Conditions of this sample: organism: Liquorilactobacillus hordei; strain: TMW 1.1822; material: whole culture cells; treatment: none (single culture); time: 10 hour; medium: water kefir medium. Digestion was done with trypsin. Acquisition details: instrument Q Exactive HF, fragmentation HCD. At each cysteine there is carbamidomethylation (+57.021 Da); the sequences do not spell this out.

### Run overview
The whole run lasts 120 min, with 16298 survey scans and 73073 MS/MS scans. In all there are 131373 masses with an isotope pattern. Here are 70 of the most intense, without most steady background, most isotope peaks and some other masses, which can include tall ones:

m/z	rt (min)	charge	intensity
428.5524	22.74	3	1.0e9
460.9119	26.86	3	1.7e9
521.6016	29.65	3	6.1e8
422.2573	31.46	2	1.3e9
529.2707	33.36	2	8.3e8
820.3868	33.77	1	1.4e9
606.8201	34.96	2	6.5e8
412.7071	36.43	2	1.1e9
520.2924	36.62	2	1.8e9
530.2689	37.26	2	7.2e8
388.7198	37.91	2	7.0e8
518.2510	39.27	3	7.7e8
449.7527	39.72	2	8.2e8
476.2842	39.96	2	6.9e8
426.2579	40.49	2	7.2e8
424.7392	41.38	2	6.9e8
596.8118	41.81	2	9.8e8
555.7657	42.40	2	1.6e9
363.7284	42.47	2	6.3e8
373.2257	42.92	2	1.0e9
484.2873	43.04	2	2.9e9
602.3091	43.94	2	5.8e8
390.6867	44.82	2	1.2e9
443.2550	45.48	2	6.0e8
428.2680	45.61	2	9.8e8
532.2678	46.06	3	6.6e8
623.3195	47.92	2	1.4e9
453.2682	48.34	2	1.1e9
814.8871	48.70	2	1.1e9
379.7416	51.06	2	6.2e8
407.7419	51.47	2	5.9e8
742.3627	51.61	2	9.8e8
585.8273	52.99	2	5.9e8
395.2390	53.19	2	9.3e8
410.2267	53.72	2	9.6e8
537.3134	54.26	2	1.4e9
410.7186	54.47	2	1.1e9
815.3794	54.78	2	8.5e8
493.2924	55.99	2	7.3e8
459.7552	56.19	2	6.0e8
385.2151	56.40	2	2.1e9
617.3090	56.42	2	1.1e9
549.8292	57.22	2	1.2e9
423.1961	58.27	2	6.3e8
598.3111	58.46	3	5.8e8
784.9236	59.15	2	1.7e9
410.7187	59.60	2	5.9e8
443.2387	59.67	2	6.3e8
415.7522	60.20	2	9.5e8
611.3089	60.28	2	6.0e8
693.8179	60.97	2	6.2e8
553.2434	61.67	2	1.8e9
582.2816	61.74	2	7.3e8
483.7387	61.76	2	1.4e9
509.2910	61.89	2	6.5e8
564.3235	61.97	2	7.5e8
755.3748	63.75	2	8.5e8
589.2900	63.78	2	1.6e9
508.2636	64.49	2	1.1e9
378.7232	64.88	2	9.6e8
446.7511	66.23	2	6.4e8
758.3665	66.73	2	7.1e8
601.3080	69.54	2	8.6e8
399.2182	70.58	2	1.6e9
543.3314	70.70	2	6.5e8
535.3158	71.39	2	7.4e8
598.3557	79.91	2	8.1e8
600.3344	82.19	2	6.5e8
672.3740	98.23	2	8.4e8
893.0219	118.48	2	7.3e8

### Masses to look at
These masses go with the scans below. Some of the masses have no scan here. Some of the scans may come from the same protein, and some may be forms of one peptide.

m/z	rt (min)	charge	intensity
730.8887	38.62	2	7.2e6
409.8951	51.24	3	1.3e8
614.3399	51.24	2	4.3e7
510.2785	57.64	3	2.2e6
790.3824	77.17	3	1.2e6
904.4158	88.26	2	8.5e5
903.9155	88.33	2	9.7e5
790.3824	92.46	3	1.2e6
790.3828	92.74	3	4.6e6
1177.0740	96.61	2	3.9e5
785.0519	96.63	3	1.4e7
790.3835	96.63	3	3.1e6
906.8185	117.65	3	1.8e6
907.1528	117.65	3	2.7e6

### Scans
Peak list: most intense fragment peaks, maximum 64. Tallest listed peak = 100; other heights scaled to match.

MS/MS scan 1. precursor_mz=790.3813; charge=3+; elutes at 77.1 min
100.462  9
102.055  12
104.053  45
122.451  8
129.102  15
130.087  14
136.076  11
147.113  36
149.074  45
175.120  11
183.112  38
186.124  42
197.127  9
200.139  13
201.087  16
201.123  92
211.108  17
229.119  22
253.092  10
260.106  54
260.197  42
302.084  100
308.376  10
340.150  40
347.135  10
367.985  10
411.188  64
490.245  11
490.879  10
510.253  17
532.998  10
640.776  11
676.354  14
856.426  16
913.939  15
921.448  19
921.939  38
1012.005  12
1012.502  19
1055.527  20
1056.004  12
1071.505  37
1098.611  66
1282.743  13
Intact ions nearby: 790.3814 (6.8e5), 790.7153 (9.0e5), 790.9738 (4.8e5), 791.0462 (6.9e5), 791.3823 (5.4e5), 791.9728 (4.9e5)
Peak assignments:
m/z 147.113: y1 +K
m/z 183.112: y3(2+) +FA
m/z 913.939: y16(2+)
m/z 1012.005: y18(2+) +PV
m/z 1055.527: y19(2+) +S
m/z 260.106: b2 +MQ
m/z 347.135: b3 +S
m/z 1012.502: b9
m/z 129.102: y1-H2O
m/z 130.087: y1-NH3
m/z 200.139: y2-H2O
m/z 201.123: y2-NH3
m/z 102.055: Imm-E
m/z 104.053: Imm-M
Likeliest peptide: MQSPVVEQLSEEM[Oxidation]GDKVTFAK (0.90)
Source protein: Thioredoxin (BSQ49_03730, A0A3S6QN76, Liquorilactobacillus hordei)

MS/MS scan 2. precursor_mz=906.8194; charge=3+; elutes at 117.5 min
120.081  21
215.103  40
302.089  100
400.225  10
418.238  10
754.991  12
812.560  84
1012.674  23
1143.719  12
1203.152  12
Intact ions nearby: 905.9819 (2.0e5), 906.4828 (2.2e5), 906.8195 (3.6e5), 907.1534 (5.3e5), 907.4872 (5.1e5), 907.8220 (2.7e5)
Peak assignments:
m/z 812.560: y7
m/z 1012.674: y9 +SI
m/z 1143.719: y10 +M
m/z 1203.152: y22(2+)
m/z 215.103: b2 +VD
m/z 120.081: Imm-F
Likeliest peptide: VDVDQNQATASEFGIMSIPTLLIKK (0.60)
Source protein: Thioredoxin (BSQ49_03730, A0A3S6QN76, Liquorilactobacillus hordei), if the peptide is right

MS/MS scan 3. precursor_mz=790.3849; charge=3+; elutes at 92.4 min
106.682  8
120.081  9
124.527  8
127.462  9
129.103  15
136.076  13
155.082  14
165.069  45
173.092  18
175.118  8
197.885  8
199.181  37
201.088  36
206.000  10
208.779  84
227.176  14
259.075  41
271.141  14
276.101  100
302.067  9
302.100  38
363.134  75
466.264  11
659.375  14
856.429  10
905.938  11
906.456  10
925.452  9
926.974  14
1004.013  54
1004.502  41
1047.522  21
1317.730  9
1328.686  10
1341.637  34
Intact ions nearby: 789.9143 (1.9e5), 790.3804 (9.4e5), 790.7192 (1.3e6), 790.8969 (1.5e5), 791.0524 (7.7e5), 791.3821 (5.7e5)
Peak assignments:
m/z 466.264: y4
m/z 1341.637: y12
m/z 856.429: y15(2+) +EQL
m/z 905.938: y16(2+) +V
m/z 1004.013: y18(2+) +PV
m/z 1047.522: y19(2+) +S
m/z 276.101: b2 +M[Oxidation]Q
m/z 363.134: b3 +S
m/z 129.103: y1-H2O
m/z 259.075: b2-NH3
m/z 120.081: Imm-F
Likeliest peptide: M[Oxidation]QSPVVEQLSEEMGDKVTFAK (0.90)
Source protein: Thioredoxin (BSQ49_03730, A0A3S6QN76, Liquorilactobacillus hordei)

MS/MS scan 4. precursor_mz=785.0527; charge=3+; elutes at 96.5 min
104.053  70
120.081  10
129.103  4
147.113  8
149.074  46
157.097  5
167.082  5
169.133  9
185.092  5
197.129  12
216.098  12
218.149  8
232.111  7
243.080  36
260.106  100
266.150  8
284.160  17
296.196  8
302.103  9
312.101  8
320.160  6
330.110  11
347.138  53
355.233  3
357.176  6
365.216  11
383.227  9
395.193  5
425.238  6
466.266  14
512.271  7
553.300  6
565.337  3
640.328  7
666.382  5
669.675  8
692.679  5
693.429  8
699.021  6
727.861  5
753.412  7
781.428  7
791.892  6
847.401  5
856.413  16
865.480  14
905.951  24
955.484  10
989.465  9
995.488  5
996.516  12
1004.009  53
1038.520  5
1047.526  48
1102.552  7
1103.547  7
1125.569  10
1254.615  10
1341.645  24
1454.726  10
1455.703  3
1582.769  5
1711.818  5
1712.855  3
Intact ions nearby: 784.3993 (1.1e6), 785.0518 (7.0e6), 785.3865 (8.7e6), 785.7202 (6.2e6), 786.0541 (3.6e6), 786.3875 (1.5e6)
Relative to scan 1, this peptide measures about 15.99 Da lighter. Recurring here: scan 1's b2, b3 and y1. Shifted by that mass, divided by the ion's charge: that scan's y16(2+) to 905.951, y18(2+) to 1004.009, y19(2+) to 1047.526.
Peak assignments:
m/z 147.113: y1 +K
m/z 218.149: y2 +A
m/z 365.216: y3 +F
m/z 466.266: y4 +T
m/z 565.337: y5 +V
m/z 693.429: y6 +K
m/z 865.480: y8 +GD
m/z 996.516: y9 +M
m/z 1125.569: y10 +E
m/z 1254.615: y11 +E
m/z 1341.645: y12 +S
m/z 1454.726: y13 +L
m/z 727.861: y13(2+)
m/z 1582.769: y14 +Q
m/z 791.892: y14(2+)
m/z 1711.818: y15 +E
m/z 856.413: y15(2+)
m/z 905.951: y16(2+) +V
m/z 955.484: y17(2+) +V
m/z 1004.009: y18(2+) +P
m/z 669.675: y18(3+)
m/z 1047.526: y19(2+) +S
m/z 260.106: b2 +MQ
m/z 347.138: b3 +S
m/z 129.103: y1-H2O
m/z 847.401: y15-H2O(2+)
m/z 1038.520: y19-H2O(2+)
m/z 1102.552: y20-H2O(2+)
m/z 243.080: b2-NH3
m/z 330.110: b3-NH3
m/z 995.488: b9-NH3
m/z 232.111: a2
m/z 157.097: internal-SP-CO
m/z 167.082: internal-SP-H2O
m/z 169.133: internal-PV-CO
m/z 185.092: internal-SP
m/z 197.129: internal-PV
m/z 216.098: internal-QS
m/z 266.150: internal-SPV-H2O
m/z 284.160: internal-SPV
m/z 296.196: internal-PVV
m/z 320.160: internal-TFA
m/z 357.176: internal-VEQ
m/z 383.227: internal-SPVV
m/z 425.238: internal-PVVE
m/z 553.300: internal-PVVEQ
m/z 666.382: internal-PVVEQL
m/z 104.053: Imm-M
m/z 120.081: Imm-F
Likeliest peptide: MQSPVVEQLSEEMGDKVTFAK (0.99)
Source protein: Thioredoxin (BSQ49_03730, A0A3S6QN76, Liquorilactobacillus hordei)

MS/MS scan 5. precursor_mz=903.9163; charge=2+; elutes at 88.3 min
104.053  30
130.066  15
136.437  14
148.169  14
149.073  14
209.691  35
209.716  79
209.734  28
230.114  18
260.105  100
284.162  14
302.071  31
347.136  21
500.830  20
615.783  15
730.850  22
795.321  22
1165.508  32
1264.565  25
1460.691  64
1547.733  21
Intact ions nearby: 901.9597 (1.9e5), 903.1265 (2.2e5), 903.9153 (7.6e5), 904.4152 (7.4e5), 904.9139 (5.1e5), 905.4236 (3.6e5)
Relative to scan 4, this peptide measures about 546.32 Da lighter. Shared peaks include that scan's b2 and b3. Moved by the same mass, divided by the ion's charge: that scan's y12 to 795.321 (y7 here), y15 to 1165.508 (y10 here), y18(2+) to 730.850 (y13(2+) here).
Peak assignments:
m/z 795.321: y7
m/z 1165.508: y10 +EQL
m/z 1264.565: y11 +V
m/z 1460.691: y13 +PV
m/z 730.850: y13(2+)
m/z 1547.733: y14 +S
m/z 260.105: b2 +MQ
m/z 347.136: b3 +S
m/z 284.162: internal-SPV
m/z 104.053: Imm-M
Likeliest peptide: MQSPVVEQLSEEMGDK (0.90)
Source protein: Thioredoxin (BSQ49_03730, A0A3S6QN76, Liquorilactobacillus hordei)

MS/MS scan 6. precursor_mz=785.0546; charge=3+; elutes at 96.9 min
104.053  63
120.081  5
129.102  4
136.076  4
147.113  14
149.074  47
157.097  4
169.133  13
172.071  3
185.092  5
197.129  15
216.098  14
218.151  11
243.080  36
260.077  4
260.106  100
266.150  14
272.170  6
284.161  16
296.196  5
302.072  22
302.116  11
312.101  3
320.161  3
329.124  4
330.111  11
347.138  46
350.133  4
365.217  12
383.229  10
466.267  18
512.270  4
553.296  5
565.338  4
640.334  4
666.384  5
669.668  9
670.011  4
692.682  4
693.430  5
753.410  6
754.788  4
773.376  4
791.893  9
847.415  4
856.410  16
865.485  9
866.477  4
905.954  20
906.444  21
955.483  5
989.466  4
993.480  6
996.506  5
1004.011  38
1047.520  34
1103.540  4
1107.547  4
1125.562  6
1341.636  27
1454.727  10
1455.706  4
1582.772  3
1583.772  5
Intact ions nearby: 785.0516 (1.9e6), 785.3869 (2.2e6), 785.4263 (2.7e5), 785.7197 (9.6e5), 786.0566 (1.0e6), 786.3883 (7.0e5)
Same precursor as scan 4 and at about the same time. Recurring here: that scan's y13, y14, y14(2+), y15(2+), y16(2+), y17(2+), y18(2+) and y19(2+).
Peak assignments:
m/z 147.113: y1 +K
m/z 218.151: y2 +A
m/z 365.217: y3 +F
m/z 466.267: y4 +T
m/z 565.338: y5 +V
m/z 693.430: y6 +K
m/z 865.485: y8 +GD
m/z 996.506: y9 +M
m/z 1125.562: y10 +E
m/z 1341.636: y12 +SE
m/z 1454.727: y13 +L
m/z 1582.772: y14 +Q
m/z 791.893: y14(2+)
m/z 856.410: y15(2+) +E
m/z 905.954: y16(2+) +V
m/z 955.483: y17(2+) +V
m/z 1004.011: y18(2+) +P
m/z 1047.520: y19(2+) +S
m/z 260.106: b2 +MQ
m/z 347.138: b3 +S
m/z 129.102: y1-H2O
m/z 1107.547: y10-H2O
m/z 847.415: y15-H2O(2+)
m/z 243.080: b2-NH3
m/z 329.124: b3-H2O
m/z 330.111: b3-NH3
m/z 157.097: internal-SP-CO
m/z 169.133: internal-PV-CO
m/z 185.092: internal-SP
m/z 197.129: internal-PV
m/z 216.098: internal-QS
m/z 266.150: internal-SPV-H2O
m/z 284.161: internal-SPV
m/z 296.196: internal-PVV
m/z 320.161: internal-TFA
m/z 383.229: internal-SPVV
m/z 553.296: internal-PVVEQ
m/z 666.384: internal-PVVEQL
m/z 104.053: Imm-M
m/z 120.081: Imm-F
m/z 1583.772: y14 13C
Likeliest peptide: MQSPVVEQLSEEMGDKVTFAK (0.99)
Source protein: Thioredoxin (BSQ49_03730, A0A3S6QN76, Liquorilactobacillus hordei)

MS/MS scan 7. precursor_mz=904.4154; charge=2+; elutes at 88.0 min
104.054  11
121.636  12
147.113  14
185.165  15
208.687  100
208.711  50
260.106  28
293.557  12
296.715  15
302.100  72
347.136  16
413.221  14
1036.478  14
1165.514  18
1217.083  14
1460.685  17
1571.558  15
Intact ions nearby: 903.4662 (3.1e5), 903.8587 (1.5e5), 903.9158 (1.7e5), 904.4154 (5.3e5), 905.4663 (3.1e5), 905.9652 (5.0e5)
Peak assignments:
m/z 147.113: y1 +K
m/z 1036.478: y9
m/z 1165.514: y10 +E
m/z 1460.685: y13 +PVV
m/z 260.106: b2 +MQ
m/z 347.136: b3 +S
m/z 104.054: Imm-M
Likeliest peptide: MQSPVVEQLSEEMGDK as its M+1 isotope (0.90)
Source protein: Thioredoxin (BSQ49_03730, A0A3S6QN76, Liquorilactobacillus hordei)

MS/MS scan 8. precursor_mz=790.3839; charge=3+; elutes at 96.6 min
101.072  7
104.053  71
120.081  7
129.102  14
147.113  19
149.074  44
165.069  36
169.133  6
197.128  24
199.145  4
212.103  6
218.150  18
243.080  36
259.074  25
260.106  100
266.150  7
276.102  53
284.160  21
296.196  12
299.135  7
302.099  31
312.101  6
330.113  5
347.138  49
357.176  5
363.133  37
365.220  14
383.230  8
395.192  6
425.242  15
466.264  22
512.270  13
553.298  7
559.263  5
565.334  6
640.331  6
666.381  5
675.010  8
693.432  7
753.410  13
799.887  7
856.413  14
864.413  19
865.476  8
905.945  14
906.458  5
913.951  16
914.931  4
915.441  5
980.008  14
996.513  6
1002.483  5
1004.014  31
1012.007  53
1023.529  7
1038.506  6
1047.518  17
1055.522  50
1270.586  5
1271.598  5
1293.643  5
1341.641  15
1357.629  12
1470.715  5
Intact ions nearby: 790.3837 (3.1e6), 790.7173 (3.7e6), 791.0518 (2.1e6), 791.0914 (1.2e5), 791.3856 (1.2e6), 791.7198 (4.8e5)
The same precursor as scan 1, but 20 min later. Recurring here: scan 1's b2, b3, y1, y16(2+), y18(2+) and y19(2+).
Peak assignments:
m/z 147.113: y1 +K
m/z 218.150: y2 +A
m/z 365.220: y3 +F
m/z 466.264: y4 +T
m/z 565.334: y5 +V
m/z 693.432: y6 +K
m/z 865.476: y8 +GD
m/z 1270.586: y11 +EEM[Oxidation]
m/z 1470.715: y13 +LS
m/z 799.887: y14(2+) +Q
m/z 864.413: y15(2+) +E
m/z 913.951: y16(2+) +V
m/z 1012.007: y18(2+) +PV
m/z 675.010: y18(3+)
m/z 1055.522: y19(2+) +S
m/z 260.106: b2 +MQ
m/z 347.138: b3 +S
m/z 1357.629: b12
m/z 129.102: y1-H2O
m/z 980.008: y18-CH4SO(2+)
m/z 1023.529: y19-CH4SO(2+)
m/z 243.080: b2-NH3
m/z 330.113: b3-NH3
m/z 169.133: internal-PV-CO
m/z 197.128: internal-PV
m/z 199.145: internal-VV
m/z 266.150: internal-SPV-H2O
m/z 284.160: internal-SPV
m/z 296.196: internal-PVV
m/z 357.176: internal-VEQ
m/z 383.230: internal-SPVV
m/z 425.242: internal-PVVE
m/z 553.298: internal-PVVEQ
m/z 666.381: internal-PVVEQL
m/z 101.072: Imm-Q
m/z 104.053: Imm-M
m/z 120.081: Imm-F
m/z 1271.598: y11 13C
Likeliest peptide: MQSPVVEQLSEEM[Oxidation]GDKVTFAK (0.99)
Source protein: Thioredoxin (BSQ49_03730, A0A3S6QN76, Liquorilactobacillus hordei)

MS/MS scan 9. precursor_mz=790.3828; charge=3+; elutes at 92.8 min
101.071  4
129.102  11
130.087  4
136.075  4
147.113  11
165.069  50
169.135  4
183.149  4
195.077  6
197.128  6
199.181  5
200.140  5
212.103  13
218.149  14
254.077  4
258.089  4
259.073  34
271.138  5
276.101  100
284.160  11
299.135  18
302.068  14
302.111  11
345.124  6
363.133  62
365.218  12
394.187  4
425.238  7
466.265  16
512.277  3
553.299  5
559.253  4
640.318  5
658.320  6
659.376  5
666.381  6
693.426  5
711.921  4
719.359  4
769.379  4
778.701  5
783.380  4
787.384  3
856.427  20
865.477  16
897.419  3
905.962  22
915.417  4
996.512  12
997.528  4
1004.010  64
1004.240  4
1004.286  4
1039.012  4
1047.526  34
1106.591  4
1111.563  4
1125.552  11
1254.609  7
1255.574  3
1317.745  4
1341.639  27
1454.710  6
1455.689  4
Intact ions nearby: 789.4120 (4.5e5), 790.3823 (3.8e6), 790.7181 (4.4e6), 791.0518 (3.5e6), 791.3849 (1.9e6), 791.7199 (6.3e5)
The same precursor as scan 8, but 4 min earlier. A modification may sit on another residue here, which would move the fragments between the two sites. Recurring here: that scan's y1, y2, y3, y4, y6 and y8.
Peak assignments:
m/z 147.113: y1 +K
m/z 218.149: y2 +A
m/z 365.218: y3 +F
m/z 466.265: y4 +T
m/z 693.426: y6 +KV
m/z 865.477: y8 +GD
m/z 996.512: y9 +M
m/z 1125.552: y10 +E
m/z 1254.609: y11 +E
m/z 1341.639: y12 +S
m/z 1454.710: y13 +L
m/z 856.427: y15(2+) +EQ
m/z 905.962: y16(2+) +V
m/z 1004.010: y18(2+) +PV
m/z 1047.526: y19(2+) +S
m/z 1111.563: y20(2+) +Q
m/z 276.101: b2 +M[Oxidation]Q
m/z 363.133: b3 +S
m/z 559.253: b5 +PV
m/z 658.320: b6 +V
m/z 915.417: b8 +EQ
m/z 129.102: y1-H2O
m/z 130.087: y1-NH3
m/z 200.140: y2-H2O
m/z 719.359: y13-NH3(2+)
m/z 783.380: y14-NH3(2+)
m/z 1039.012: y19-NH3(2+)
m/z 212.103: b2-CH4SO
m/z 258.089: b2-H2O
m/z 259.073: b2-NH3
m/z 299.135: b3-CH4SO
m/z 345.124: b3-H2O
m/z 640.318: b6-H2O
m/z 897.419: b8-H2O
m/z 169.135: internal-PV-CO
m/z 197.128: internal-PV
m/z 284.160: internal-SPV
m/z 425.238: internal-PVVE
m/z 553.299: internal-PVVEQ
m/z 666.381: internal-PVVEQL
m/z 101.071: Imm-Q
Likeliest peptide: M[Oxidation]QSPVVEQLSEEMGDKVTFAK (0.99)
Source protein: Thioredoxin (BSQ49_03730, A0A3S6QN76, Liquorilactobacillus hordei)

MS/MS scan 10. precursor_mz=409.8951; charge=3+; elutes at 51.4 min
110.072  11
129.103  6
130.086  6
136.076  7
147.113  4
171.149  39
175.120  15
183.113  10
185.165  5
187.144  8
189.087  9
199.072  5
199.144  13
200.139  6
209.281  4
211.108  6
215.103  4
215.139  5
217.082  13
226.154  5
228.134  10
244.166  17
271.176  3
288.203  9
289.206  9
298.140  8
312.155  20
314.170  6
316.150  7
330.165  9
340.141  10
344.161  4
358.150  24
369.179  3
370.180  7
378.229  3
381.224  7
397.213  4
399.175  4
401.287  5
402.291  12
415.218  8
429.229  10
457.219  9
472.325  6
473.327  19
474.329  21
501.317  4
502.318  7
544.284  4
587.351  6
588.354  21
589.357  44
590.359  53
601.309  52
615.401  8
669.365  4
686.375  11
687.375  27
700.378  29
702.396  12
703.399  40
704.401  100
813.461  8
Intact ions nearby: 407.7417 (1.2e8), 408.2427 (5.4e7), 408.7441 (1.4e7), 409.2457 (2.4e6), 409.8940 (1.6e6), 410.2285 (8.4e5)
Peak assignments:
m/z 147.113: y1 +K
m/z 244.166: y2 +P
m/z 381.224: y3 +H
m/z 544.284: y4 +Y
m/z 601.309: y5 +G
m/z 700.378: y6 +V
m/z 813.461: y7 +L
m/z 199.144: b2 +VV
m/z 314.170: b3 +D
m/z 415.218: b4 +T
m/z 129.103: y1-H2O
m/z 130.086: y1-NH3
m/z 226.154: y2-H2O
m/z 171.149: a2
m/z 298.140: internal-VDT-H2O
m/z 312.155: internal-DTL-H2O
m/z 316.150: internal-VDT
m/z 330.165: internal-DTL
m/z 358.150: internal-GYH
m/z 457.219: internal-VGYH
m/z 110.072: Imm-H
m/z 136.076: Imm-Y
Likeliest peptide: VVDTLVGYHPK (0.99)
Source protein: Thioredoxin (BSQ49_03730, A0A3S6QN76, Liquorilactobacillus hordei)

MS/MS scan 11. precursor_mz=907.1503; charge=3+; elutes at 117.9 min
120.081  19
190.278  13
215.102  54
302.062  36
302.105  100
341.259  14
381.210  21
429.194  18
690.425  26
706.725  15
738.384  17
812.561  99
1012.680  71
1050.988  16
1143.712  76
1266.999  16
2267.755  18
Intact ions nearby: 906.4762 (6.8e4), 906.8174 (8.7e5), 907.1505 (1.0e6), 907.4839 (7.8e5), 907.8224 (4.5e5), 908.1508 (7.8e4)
Peak assignments:
m/z 812.561: y7
m/z 1012.680: y9 +SI
m/z 1143.712: y10 +M
m/z 215.102: b2 +VD
m/z 429.194: b4 +VD
m/z 120.081: Imm-F
Likeliest peptide: VDVDQNQATASEFGIMSIPTLLIKK as its M+1 isotope (0.55)
Source protein: Thioredoxin (BSQ49_03730, A0A3S6QN76, Liquorilactobacillus hordei), if the peptide is right

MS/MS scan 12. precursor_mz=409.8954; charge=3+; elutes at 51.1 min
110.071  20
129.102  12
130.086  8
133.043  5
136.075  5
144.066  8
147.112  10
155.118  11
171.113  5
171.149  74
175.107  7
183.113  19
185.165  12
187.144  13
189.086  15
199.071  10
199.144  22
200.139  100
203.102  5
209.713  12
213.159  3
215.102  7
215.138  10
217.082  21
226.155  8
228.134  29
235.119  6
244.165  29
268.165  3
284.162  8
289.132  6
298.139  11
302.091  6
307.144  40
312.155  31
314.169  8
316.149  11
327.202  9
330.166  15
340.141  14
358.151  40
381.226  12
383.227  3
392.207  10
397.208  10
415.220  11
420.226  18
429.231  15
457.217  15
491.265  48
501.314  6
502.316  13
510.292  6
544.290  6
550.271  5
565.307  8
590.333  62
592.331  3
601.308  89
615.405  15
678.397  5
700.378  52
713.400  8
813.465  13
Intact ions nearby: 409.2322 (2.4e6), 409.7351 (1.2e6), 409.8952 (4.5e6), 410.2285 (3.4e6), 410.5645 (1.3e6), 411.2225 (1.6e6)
Same precursor as scan 10 and at about the same time. The peaks in common include scan 10's b4, y1, y2, y3, y4, y5, y6 and y7.
Peak assignments:
m/z 147.112: y1 +K
m/z 244.165: y2 +P
m/z 381.226: y3 +H
m/z 544.290: y4 +Y
m/z 601.308: y5 +G
m/z 700.378: y6 +V
m/z 813.465: y7 +L
m/z 199.144: b2 +VV
m/z 314.169: b3 +D
m/z 415.220: b4 +T
m/z 129.102: y1-H2O
m/z 130.086: y1-NH3
m/z 226.155: y2-H2O
m/z 397.208: b4-H2O
m/z 510.292: b5-H2O
m/z 171.149: a2
m/z 298.139: internal-VDT-H2O
m/z 312.155: internal-DTL-H2O
m/z 316.149: internal-VDT
m/z 330.166: internal-DTL
m/z 358.151: internal-GYH
m/z 457.217: internal-VGYH
m/z 110.071: Imm-H
m/z 136.075: Imm-Y
Likeliest peptide: VVDTLVGYHPK (0.99)
Source protein: Thioredoxin (BSQ49_03730, A0A3S6QN76, Liquorilactobacillus hordei)
Apparently also in the isolation window: NLVALCK (2+, m/z 409.23): b2 228.134, y2 307.144, b3 327.202, y3 420.226, y4 491.265, y5 590.333

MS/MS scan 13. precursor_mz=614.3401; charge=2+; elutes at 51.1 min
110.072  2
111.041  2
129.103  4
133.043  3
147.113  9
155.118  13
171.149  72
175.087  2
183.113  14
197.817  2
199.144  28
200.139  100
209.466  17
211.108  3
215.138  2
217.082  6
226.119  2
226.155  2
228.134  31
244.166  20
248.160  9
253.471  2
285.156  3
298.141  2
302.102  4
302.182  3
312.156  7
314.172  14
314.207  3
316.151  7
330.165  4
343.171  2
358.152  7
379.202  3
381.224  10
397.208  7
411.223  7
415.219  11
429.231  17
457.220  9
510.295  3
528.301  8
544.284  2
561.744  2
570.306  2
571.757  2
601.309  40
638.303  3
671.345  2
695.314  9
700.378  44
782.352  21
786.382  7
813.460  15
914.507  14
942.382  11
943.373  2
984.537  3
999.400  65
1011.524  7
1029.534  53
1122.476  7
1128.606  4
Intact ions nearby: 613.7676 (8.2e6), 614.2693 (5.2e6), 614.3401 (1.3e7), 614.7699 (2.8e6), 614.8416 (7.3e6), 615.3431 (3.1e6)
Same neutral mass as scan 12, at another charge and at about the same time. Recurring here: that scan's b4, y1, y2, y3, y4, y5, y6 and y7.
Peak assignments:
m/z 147.113: y1 +K
m/z 244.166: y2 +P
m/z 381.224: y3 +H
m/z 544.284: y4 +Y
m/z 601.309: y5 +G
m/z 700.378: y6 +V
m/z 813.460: y7 +L
m/z 914.507: y8 +T
m/z 1029.534: y9 +D
m/z 1128.606: y10 +V
m/z 199.144: b2 +VV
m/z 314.172: b3 +D
m/z 415.219: b4 +T
m/z 528.301: b5 +L
m/z 129.103: y1-H2O
m/z 226.155: y2-H2O
m/z 1011.524: y9-H2O
m/z 397.208: b4-H2O
m/z 510.295: b5-H2O
m/z 171.149: a2
m/z 215.138: internal-TL
m/z 217.082: internal-DT
m/z 298.141: internal-VDT-H2O
m/z 312.156: internal-DTL-H2O
m/z 314.207: internal-TLV
m/z 316.151: internal-VDT
m/z 330.165: internal-DTL
m/z 358.152: internal-GYH
m/z 429.231: internal-VDTL
m/z 457.220: internal-VGYH
m/z 110.072: Imm-H
Likeliest peptide: VVDTLVGYHPK (0.99)
Source protein: Thioredoxin (BSQ49_03730, A0A3S6QN76, Liquorilactobacillus hordei)

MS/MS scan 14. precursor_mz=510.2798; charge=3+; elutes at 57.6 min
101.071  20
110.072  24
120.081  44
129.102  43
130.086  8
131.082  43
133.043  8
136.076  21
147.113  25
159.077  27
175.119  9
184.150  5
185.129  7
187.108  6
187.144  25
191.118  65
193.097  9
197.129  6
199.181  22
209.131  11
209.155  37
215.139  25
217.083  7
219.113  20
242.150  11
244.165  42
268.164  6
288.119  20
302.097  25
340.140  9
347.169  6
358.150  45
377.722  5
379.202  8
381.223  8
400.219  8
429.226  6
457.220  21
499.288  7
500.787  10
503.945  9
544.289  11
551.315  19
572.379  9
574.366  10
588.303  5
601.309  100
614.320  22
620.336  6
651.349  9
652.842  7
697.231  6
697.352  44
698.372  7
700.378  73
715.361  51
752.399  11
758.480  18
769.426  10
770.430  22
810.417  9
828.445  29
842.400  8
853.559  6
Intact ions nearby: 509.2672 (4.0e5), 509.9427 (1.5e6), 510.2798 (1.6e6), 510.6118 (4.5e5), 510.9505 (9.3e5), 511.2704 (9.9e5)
Peak assignments:
m/z 147.113: y1 +K
m/z 244.165: y2 +P
m/z 381.223: y3 +H
m/z 191.118: y3(2+)
m/z 544.289: y4 +Y
m/z 601.309: y5 +G
m/z 700.378: y6 +V
m/z 400.219: b4
m/z 499.288: b5 +V
m/z 614.320: b6 +D
m/z 715.361: b7 +T
m/z 828.445: b8 +L
m/z 129.102: y1-H2O
m/z 130.086: y1-NH3
m/z 697.352: b7-H2O
m/z 503.945: precursor-H2O(3+)
m/z 187.144: internal-TL-CO
m/z 197.129: internal-TL-H2O
m/z 215.139: internal-TL
m/z 217.083: internal-DT
m/z 358.150: internal-GYH
m/z 457.220: internal-VGYH
m/z 110.072: Imm-H
m/z 136.076: Imm-Y
Likeliest peptide: DGKVVDTLVGYHPK as its M+1 isotope (0.99)
Source protein: Thioredoxin (BSQ49_03730, A0A3S6QN76, Liquorilactobacillus hordei)

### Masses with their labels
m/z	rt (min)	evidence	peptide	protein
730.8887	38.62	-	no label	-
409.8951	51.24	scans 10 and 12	VVDTLVGYHPK	Thioredoxin (A0A3S6QN76)
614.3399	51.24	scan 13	VVDTLVGYHPK	Thioredoxin (A0A3S6QN76)
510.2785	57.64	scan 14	DGKVVDTLVGYHPK as its M+1 isotope	Thioredoxin (A0A3S6QN76)
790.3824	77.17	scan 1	MQSPVVEQLSEEM[Oxidation]GDKVTFAK	Thioredoxin (A0A3S6QN76)
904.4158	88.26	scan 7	MQSPVVEQLSEEMGDK as its M+1 isotope	Thioredoxin (A0A3S6QN76)
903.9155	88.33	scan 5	MQSPVVEQLSEEMGDK	Thioredoxin (A0A3S6QN76)
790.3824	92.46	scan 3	M[Oxidation]QSPVVEQLSEEMGDKVTFAK	Thioredoxin (A0A3S6QN76)
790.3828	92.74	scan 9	M[Oxidation]QSPVVEQLSEEMGDKVTFAK	Thioredoxin (A0A3S6QN76)
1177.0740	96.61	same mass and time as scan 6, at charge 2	MQSPVVEQLSEEMGDKVTFAK	Thioredoxin (A0A3S6QN76)
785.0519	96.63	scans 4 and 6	MQSPVVEQLSEEMGDKVTFAK	Thioredoxin (A0A3S6QN76)
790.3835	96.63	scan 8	MQSPVVEQLSEEM[Oxidation]GDKVTFAK	Thioredoxin (A0A3S6QN76)
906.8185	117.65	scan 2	VDVDQNQATASEFGIMSIPTLLIKK (uncertain)	Thioredoxin (A0A3S6QN76), if the peptide is right
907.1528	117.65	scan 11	VDVDQNQATASEFGIMSIPTLLIKK as its M+1 isotope (uncertain)	Thioredoxin (A0A3S6QN76), if the peptide is right

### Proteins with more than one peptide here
- Scans 1, 3, 4, 5, 6, 7, 8, 9, 10, 12, 13 and 14: 4 peptides of Thioredoxin (BSQ49_03730, A0A3S6QN76, Liquorilactobacillus hordei). These scans cover residues 33-53 and 79-92 of its 103 residues. Scans 2 and 11 may belong here too.